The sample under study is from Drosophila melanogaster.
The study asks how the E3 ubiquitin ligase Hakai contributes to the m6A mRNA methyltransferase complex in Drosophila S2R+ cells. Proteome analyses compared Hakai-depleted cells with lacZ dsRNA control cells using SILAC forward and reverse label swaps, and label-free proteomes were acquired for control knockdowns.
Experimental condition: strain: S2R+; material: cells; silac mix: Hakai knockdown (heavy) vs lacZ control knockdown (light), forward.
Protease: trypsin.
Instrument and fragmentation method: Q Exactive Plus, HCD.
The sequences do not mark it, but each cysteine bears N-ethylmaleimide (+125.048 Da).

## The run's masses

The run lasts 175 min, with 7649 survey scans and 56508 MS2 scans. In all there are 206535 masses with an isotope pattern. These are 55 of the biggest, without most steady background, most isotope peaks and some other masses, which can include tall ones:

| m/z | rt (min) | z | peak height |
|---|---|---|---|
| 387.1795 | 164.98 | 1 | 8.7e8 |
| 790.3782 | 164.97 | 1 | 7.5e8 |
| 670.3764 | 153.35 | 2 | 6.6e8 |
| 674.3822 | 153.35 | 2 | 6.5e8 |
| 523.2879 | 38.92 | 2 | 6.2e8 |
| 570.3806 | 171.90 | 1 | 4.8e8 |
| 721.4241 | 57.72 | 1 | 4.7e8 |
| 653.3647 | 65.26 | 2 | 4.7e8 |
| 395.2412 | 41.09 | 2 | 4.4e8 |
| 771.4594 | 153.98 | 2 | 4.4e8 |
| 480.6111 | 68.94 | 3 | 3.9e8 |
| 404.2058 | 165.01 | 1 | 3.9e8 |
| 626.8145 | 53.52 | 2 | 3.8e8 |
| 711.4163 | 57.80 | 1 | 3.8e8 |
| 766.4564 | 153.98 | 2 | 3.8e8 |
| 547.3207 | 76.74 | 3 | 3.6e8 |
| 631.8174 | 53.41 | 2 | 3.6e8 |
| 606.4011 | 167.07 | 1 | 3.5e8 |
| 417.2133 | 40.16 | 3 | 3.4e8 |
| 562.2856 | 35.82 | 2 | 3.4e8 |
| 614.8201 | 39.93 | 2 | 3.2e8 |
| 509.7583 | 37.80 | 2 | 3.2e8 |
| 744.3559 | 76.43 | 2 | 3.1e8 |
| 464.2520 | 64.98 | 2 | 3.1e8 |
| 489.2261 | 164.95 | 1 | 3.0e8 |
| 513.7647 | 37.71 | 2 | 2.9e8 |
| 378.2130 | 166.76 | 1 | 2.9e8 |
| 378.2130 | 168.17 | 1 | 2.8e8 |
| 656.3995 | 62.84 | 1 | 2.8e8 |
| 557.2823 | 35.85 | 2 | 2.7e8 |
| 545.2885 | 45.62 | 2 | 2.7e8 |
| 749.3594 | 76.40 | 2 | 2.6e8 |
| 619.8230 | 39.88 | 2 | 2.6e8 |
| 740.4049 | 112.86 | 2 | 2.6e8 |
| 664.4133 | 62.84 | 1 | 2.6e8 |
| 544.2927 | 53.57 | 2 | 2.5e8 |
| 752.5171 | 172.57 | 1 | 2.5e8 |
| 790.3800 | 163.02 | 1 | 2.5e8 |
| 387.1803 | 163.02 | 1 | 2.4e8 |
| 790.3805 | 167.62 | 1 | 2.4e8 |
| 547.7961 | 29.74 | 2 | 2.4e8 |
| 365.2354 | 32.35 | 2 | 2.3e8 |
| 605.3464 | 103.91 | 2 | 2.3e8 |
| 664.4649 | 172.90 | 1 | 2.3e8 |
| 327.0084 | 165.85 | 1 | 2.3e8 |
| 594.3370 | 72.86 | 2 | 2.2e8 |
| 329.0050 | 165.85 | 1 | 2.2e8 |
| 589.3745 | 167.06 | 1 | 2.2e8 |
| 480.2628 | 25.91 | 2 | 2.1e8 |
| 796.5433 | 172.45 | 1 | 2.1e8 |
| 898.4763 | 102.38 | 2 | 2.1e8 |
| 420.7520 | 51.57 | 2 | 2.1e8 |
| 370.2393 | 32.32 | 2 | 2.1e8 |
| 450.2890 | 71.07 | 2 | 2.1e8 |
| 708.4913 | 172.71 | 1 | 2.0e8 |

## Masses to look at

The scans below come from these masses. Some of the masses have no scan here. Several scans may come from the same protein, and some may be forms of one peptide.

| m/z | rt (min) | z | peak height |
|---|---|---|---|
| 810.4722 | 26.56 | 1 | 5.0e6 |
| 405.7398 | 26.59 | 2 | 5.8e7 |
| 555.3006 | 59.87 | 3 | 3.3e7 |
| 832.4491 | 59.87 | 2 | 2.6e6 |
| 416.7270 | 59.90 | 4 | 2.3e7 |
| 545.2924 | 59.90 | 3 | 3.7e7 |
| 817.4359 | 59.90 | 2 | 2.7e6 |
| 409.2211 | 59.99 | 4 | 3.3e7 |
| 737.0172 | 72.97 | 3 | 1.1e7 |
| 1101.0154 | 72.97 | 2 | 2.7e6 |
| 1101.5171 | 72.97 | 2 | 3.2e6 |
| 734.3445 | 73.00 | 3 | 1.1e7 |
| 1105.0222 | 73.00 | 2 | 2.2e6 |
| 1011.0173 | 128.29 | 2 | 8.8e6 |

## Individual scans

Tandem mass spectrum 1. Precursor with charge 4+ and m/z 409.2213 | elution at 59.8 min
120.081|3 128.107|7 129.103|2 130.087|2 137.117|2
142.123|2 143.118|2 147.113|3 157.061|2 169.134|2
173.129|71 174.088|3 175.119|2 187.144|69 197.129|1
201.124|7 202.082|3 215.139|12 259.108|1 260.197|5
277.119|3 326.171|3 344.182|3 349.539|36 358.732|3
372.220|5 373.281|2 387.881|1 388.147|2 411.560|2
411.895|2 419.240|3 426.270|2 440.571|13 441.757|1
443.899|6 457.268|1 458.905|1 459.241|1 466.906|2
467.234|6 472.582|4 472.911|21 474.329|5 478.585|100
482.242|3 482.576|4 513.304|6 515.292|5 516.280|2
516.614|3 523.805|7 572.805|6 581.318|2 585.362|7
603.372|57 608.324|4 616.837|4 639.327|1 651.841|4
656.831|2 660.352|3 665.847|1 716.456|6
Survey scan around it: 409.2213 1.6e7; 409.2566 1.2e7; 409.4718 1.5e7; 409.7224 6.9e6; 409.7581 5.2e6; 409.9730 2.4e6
Peptide call: SINSADFRPARPFR
How sure: 99%
Interpreted peaks:
120.081  imm(F)
173.129  a2
174.088  internal NS-CO
175.119  y1
201.124  b2
202.082  internal NS
349.539  y8+++
372.220  y6++
387.881  y9+++
388.147  internal NSAD
411.560  y10+++
411.895  y10+++ 13C
419.240  y3
440.571  y11+++
441.757  y7-NH3++
478.585  y12+++
515.292  y8-NH3++
516.280  y13+++
516.614  y13+++ 13C
523.805  y8++
572.805  y9-NH3++
581.318  y9++
616.837  y10++
651.841  y11-NH3++
660.352  y11++
Probable second peptide in the scan: TIETILK/2 at m/z 409.26, with y1 147.113, b2 215.139, y2 260.197, b3 344.182, y3 373.281, y4 474.329, y5 603.372, y6 716.456

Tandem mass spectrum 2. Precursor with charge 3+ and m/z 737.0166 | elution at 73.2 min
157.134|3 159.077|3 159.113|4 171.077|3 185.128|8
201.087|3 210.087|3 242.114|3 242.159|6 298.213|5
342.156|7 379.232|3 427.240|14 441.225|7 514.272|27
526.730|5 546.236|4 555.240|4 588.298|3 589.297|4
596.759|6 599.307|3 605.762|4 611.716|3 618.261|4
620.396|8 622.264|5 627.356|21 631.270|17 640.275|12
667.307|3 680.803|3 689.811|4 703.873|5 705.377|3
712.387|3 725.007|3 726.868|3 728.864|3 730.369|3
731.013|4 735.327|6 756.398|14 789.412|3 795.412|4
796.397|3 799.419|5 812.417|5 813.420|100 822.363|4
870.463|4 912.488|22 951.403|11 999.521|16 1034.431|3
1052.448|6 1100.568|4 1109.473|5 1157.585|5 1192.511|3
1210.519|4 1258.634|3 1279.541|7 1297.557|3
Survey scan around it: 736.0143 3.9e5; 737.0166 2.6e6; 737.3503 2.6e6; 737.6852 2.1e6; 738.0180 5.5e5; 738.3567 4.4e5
Peptide call: FGHVFM(ox)SETGTSVGEISGQSK(+8)
How sure: 99%
Interpreted peaks:
159.077  internal TG
242.159  y2
342.156  b3
427.240  y4
441.225  b4
514.272  y5
526.730  b9++
546.236  b10-H2O++
555.240  b10++
588.298  b5
596.759  b11-H2O++
605.762  b11++
627.356  y6
640.275  b12-H2O++
689.811  b13-H2O++
731.013  precursor-H2O+++
735.327  b6
756.398  y7
795.412  y8-H2O
796.397  y8-NH3
813.420  y8
822.363  b7
912.488  y9
951.403  b8
999.521  y10
1034.431  b9-H2O
1052.448  b9
1100.568  y11
1109.473  b10
1157.585  y12
1192.511  b11-H2O
1210.519  b11
1258.634  y13
1279.541  b12-H2O
1297.557  b12

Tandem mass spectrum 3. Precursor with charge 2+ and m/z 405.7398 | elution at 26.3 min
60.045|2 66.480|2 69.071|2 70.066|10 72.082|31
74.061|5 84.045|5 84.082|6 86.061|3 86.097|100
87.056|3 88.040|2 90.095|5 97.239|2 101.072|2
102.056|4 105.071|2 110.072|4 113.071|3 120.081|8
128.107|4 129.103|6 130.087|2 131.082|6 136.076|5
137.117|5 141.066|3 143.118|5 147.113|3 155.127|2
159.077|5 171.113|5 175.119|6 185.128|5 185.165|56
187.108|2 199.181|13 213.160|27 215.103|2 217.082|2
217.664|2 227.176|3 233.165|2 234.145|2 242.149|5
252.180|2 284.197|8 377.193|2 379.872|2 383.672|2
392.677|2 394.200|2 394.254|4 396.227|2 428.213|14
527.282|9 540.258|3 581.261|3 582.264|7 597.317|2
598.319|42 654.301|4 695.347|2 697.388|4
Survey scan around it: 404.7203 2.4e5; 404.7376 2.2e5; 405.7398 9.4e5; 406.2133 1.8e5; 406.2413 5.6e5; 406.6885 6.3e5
Peptide call: IVAVGEGR(+10)
How sure: 99%
Interpreted peaks:
72.082  imm(V)
84.045  imm(E-H2O)
86.097  imm(L/I)
102.056  imm(E)
143.118  internal VA-CO
171.113  internal VA
185.128  y1
185.165  a2
213.160  b2
242.149  y2
284.197  b3
428.213  y4
527.282  y5
598.319  y6
697.388  y7

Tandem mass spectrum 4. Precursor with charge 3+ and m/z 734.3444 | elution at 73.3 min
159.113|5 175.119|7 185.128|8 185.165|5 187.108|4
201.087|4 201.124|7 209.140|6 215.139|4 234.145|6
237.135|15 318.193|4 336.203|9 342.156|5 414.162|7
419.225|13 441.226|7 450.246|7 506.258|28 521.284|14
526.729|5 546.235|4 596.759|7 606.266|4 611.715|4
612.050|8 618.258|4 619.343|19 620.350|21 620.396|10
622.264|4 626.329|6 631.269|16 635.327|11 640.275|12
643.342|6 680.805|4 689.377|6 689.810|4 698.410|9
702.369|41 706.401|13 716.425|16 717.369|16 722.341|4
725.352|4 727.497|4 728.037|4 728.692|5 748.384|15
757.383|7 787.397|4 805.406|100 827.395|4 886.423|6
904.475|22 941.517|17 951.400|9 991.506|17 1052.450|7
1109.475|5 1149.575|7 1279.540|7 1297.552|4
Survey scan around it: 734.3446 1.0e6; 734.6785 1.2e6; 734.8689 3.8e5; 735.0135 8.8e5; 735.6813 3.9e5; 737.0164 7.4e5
Relative to scan 2, this peptide measures about 8.02 Da lighter. Shared peaks include scan 2's b3, b4, b8, b9, b9++, b10 and b12. Shifted by that mass: scan 2's y2 to 234.145, y4 to 419.225, y5 to 506.258, y6 to 619.343, y7 to 748.384.
Peptide call: FGHVFM(ox)SETGTSVGEISGQSK
How sure: 99%
Interpreted peaks:
159.113  internal SV-CO
187.108  internal SV
201.124  internal IS
209.140  internal HV-CO
234.145  y2
237.135  internal HV
342.156  b3
419.225  y4
441.226  b4
506.258  y5
526.729  b9++
546.235  b10-H2O++
596.759  b11-H2O++
619.343  y6
640.275  b12-H2O++
689.810  b13-H2O++
748.384  y7
787.397  y8-H2O
805.406  y8
904.475  y9
951.400  b8
991.506  y10
1052.450  b9
1109.475  b10
1149.575  y12
1279.540  b12-H2O
1297.552  b12

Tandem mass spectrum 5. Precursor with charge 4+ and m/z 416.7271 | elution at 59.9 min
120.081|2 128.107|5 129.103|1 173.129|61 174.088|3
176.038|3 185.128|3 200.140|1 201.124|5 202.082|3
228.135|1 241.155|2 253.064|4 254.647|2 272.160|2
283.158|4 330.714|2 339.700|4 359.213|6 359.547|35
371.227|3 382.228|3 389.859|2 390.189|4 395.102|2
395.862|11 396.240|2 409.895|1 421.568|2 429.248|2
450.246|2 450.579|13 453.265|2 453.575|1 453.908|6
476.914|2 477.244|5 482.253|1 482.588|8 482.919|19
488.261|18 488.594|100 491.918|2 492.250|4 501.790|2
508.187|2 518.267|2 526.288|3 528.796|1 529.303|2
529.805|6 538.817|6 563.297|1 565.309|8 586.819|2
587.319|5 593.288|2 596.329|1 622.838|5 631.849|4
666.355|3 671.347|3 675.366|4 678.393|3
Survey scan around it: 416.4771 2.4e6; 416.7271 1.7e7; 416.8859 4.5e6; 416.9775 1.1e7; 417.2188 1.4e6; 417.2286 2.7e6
Against scan 1, this peptide measures about 30.02 Da heavier. The peaks in common include scan 1's b2. Moved by the same mass, divided by the ion's charge: that scan's y8++ to 538.817, y8+++ to 359.547, y9++ to 596.329, y10++ to 631.849, y10+++ to 421.568.
Peptide call: SINSADFR(+10)PAR(+10)PFR(+10)
How sure: 99%
Interpreted peaks:
120.081  imm(F)
173.129  a2
174.088  internal NS-CO
185.128  y1
200.140  internal IN-CO
201.124  b2
202.082  internal NS
228.135  internal IN
359.547  y8+++
382.228  y6++
421.568  y10+++
429.248  y3
450.579  y11+++
488.594  y12+++
526.288  y13+++
538.817  y8++
596.329  y9++
622.838  y10-H2O++
631.849  y10++
666.355  y11-H2O++
675.366  y11++

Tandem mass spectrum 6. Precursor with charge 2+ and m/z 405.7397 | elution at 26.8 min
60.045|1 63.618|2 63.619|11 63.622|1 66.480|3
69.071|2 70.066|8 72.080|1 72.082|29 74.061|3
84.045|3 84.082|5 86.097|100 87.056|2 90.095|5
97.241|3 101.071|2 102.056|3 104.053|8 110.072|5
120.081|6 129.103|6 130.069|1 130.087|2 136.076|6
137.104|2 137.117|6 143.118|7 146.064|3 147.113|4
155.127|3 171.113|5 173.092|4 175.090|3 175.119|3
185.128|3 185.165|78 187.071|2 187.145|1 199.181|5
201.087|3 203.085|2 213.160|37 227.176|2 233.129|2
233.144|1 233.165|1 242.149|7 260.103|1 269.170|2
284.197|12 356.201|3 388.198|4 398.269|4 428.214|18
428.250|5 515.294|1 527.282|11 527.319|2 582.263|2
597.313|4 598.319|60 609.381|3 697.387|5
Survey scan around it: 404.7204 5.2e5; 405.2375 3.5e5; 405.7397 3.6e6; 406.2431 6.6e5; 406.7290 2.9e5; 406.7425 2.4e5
Same precursor as scan 3 and at about the same time. The peaks in common include scan 3's b2, b3, y1, y2, y4, y5, y6 and y7.
Peptide call: IVAVGEGR(+10)
How sure: 99%
Interpreted peaks:
72.082  imm(V)
84.045  imm(E-H2O)
86.097  imm(L/I)
102.056  imm(E)
143.118  internal VA-CO
171.113  internal VA
185.128  y1
185.165  a2
187.071  internal GE
213.160  b2
242.149  y2
284.197  b3
428.214  y4
527.282  y5
598.319  y6
697.387  y7

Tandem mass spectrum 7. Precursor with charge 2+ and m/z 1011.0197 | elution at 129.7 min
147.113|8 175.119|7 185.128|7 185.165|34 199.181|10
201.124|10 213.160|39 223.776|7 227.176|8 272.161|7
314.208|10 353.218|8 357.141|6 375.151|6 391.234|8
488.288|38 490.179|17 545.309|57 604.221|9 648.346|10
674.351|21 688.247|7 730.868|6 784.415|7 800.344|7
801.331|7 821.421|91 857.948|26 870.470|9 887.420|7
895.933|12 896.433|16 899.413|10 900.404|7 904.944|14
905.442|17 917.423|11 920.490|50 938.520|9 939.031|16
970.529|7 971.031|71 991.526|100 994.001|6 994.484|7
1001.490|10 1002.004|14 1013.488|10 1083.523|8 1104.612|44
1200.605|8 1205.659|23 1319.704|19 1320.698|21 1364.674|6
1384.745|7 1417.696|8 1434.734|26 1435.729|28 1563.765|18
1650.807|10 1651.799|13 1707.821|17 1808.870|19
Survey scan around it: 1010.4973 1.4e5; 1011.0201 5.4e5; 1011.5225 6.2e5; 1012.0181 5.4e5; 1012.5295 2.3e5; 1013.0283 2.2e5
Peptide call: IVTGSEDNTIAVFEGPPFK
How sure: 99%
Interpreted peaks:
147.113  y1
185.128  internal IA
185.165  a2
201.124  internal VT
213.160  b2
314.208  b3
353.218  b4-H2O
375.151  internal TGSE
391.234  y3
488.288  y4
545.309  y5
674.351  y6
821.421  y7
895.933  y17-H2O++
896.433  y17-NH3++
899.413  b9-H2O
900.404  b9-NH3
904.944  y17++
905.442  y17++ 13C
917.423  b9
920.490  y8
991.526  y9
1002.004  precursor-H2O++
1013.488  b10-NH3
1083.523  b11-H2O
1104.612  y10
1200.605  b12
1205.659  y11
1319.704  y12
1320.698  y12 13C
1417.696  y13-NH3
1434.734  y13
1435.729  y13 13C
1563.765  y14
1650.807  y15
1651.799  y15 13C
1707.821  y16
1808.870  y17

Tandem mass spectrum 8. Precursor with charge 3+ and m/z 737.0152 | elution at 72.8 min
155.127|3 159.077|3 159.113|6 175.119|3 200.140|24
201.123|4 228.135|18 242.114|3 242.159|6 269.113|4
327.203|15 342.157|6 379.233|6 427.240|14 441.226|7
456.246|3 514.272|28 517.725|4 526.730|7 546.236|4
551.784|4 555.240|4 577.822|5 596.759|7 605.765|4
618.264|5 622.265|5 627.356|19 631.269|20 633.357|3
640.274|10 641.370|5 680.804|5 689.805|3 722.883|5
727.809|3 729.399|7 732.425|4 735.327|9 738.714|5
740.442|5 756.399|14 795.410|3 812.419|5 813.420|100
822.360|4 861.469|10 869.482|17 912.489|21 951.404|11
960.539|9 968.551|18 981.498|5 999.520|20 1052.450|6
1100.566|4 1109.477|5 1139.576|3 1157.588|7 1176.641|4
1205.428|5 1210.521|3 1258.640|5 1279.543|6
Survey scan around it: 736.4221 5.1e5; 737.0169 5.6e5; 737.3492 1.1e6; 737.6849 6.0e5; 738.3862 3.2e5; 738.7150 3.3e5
Same precursor as scan 2 and at about the same time. Shared peaks include scan 2's y6, y7, y8, y9, y10, y11, y12 and y13.
Peptide call: FGHVFM(ox)SETGTSVGEISGQSK(+8)
How sure: 99%
Interpreted peaks:
155.127  y1
159.077  internal TG
201.123  internal IS
242.159  y2
342.157  b3
427.240  y4
441.226  b4
514.272  y5
517.725  b9-H2O++
526.730  b9++
546.236  b10-H2O++
555.240  b10++
596.759  b11-H2O++
605.765  b11++
627.356  y6
640.274  b12-H2O++
689.805  b13-H2O++
735.327  b6
756.399  y7
795.410  y8-H2O
813.420  y8
822.360  b7
912.489  y9
951.404  b8
999.520  y10
1052.450  b9
1100.566  y11
1109.477  b10
1139.576  y12-H2O
1157.588  y12
1210.521  b11
1258.640  y13
1279.543  b12-H2O

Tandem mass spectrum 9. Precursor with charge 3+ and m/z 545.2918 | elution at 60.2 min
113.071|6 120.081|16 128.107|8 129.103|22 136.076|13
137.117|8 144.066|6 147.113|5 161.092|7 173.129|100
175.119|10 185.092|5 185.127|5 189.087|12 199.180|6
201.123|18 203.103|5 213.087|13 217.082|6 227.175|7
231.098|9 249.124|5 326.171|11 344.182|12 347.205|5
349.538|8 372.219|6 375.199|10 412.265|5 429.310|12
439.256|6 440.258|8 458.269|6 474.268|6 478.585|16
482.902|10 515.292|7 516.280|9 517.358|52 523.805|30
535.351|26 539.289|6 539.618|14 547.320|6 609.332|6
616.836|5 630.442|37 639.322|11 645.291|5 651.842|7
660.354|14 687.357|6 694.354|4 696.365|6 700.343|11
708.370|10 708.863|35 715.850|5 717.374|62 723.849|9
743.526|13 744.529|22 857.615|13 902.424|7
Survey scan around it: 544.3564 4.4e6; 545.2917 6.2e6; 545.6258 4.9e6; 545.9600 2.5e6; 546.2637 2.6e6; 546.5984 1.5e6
The same neutral mass as scan 1, in a different charge state and at about the same time. Shared peaks include scan 1's b2, y1, y6++, y8++, y10++, y11++, y12+++ and y13+++.
Peptide call: SINSADFRPARPFR
How sure: 90%
Interpreted peaks:
120.081  imm(F)
173.129  a2
175.119  y1
201.123  b2
372.219  y6++
478.585  y12+++
515.292  y8-NH3++
516.280  y13+++
523.805  y8++
539.289  precursor-H2O+++
539.618  precursor-NH3+++
616.836  y10++
651.842  y11-NH3++
660.354  y11++
708.370  y12-H2O++
708.863  y12-NH3++
717.374  y12++

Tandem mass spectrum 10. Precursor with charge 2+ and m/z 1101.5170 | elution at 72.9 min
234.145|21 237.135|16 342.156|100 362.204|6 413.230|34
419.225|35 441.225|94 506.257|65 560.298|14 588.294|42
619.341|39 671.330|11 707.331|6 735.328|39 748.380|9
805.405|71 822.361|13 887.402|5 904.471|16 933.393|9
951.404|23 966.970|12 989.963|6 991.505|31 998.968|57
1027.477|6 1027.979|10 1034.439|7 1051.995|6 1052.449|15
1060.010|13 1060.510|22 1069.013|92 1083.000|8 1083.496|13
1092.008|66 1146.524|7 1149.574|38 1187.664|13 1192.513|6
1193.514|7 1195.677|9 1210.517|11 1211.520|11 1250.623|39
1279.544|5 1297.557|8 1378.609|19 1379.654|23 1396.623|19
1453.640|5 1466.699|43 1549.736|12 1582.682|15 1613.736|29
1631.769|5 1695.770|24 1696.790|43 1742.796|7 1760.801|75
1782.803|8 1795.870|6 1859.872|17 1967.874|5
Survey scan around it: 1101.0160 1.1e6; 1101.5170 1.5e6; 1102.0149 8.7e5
Peptide call: FGHVFM(ox)SETGTSVGEISGQSK at M+1
How sure: 99%
Interpreted peaks:
234.145  y2
237.135  internal HV
342.156  b3
362.204  y3
413.230  a4
419.225  y4
441.225  b4
506.257  y5
560.298  a5
588.294  b5
619.341  y6
671.330  b6-CH4SO
707.331  a6
735.328  b6
748.380  y7
805.405  y8
822.361  b7
887.402  b8-CH4SO
904.471  y9
933.393  b8-H2O
951.404  b8
966.970  y19-CH4SO++
989.963  y19-H2O++
991.505  y10
998.968  y19++
1027.477  y20++
1027.979  y20++ 13C
1034.439  b9-H2O
1052.449  b9
1069.013  precursor-CH4SO++
1092.008  precursor-H2O++
1146.524  b11-CH4SO
1149.574  y12
1192.513  b11-H2O
1193.514  b11-H2O 13C
1210.517  b11
1211.520  b11 13C
1250.623  y13
1279.544  b12-H2O
1297.557  b12
1378.609  b13-H2O
1379.654  y14
1396.623  b13
1453.640  b14
1466.699  y15
1549.736  y16-CH4SO
1582.682  b15
1613.736  y16
1631.769  b16-CH4SO
1695.770  b16
1742.796  y17-H2O
1760.801  y17
1782.803  b17
1795.870  y18-CH4SO
1859.872  y18
1967.874  b19

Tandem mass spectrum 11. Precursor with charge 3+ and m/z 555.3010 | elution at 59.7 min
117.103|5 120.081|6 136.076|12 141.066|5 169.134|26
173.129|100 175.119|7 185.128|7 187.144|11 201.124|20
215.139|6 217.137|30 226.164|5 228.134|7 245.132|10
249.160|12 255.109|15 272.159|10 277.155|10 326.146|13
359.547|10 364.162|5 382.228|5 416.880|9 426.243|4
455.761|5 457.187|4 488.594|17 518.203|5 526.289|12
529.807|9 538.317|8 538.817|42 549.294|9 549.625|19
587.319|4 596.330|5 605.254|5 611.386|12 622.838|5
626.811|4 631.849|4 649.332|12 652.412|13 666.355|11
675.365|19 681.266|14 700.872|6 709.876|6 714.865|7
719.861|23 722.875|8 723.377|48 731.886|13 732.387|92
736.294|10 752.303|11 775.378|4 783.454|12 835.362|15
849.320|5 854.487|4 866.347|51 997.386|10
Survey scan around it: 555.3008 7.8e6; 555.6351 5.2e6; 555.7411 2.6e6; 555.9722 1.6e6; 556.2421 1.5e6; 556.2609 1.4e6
The same neutral mass as scan 5, in a different charge state and at about the same time. The peaks in common include scan 5's y1, y6++, y8++, y9++, y10++, y11++, y12+++ and y13+++.
Peptide call: SINSADFR(+10)PAR(+10)PFR(+10)
How sure: 99%
Interpreted peaks:
120.081  imm(F)
173.129  a2
185.128  y1
201.124  b2
228.134  internal IN
382.228  y6++
488.594  y12+++
526.289  y13+++
538.817  y8++
549.294  precursor-H2O+++
549.625  precursor-NH3+++
596.330  y9++
622.838  y10-H2O++
631.849  y10++
666.355  y11-H2O++
675.365  y11++
723.377  y12-H2O++
732.387  y12++

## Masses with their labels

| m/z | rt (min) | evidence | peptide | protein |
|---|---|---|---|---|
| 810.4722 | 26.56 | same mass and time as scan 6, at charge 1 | IVAVGEGR(+10) | flr |
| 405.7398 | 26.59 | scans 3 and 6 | IVAVGEGR(+10) | flr |
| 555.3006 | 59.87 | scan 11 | SINSADFR(+10)PAR(+10)PFR(+10) | flr |
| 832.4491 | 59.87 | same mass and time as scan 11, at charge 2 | SINSADFR(+10)PAR(+10)PFR(+10) | flr |
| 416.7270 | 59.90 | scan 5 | SINSADFR(+10)PAR(+10)PFR(+10) | flr |
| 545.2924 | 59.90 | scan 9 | SINSADFRPARPFR | flr |
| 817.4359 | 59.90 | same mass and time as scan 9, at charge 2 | SINSADFRPARPFR | flr |
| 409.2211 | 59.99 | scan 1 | SINSADFRPARPFR | flr |
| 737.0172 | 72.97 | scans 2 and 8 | FGHVFM(ox)SETGTSVGEISGQSK(+8) | flr |
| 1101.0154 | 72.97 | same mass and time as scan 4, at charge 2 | FGHVFM(ox)SETGTSVGEISGQSK | flr |
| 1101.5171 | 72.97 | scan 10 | FGHVFM(ox)SETGTSVGEISGQSK at M+1 | flr |
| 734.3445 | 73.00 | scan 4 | FGHVFM(ox)SETGTSVGEISGQSK | flr |
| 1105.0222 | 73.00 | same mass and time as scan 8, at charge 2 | FGHVFM(ox)SETGTSVGEISGQSK(+8) | flr |
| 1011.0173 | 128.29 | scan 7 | IVTGSEDNTIAVFEGPPFK | flr |

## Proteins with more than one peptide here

- Scans 1, 2, 3, 4, 5, 6, 7, 8, 9, 10 and 11: 4 peptides of Actin-interacting protein 1 (flr, Q9VU68). These scans cover residues 123-130 and 133-186 of its 608 residues.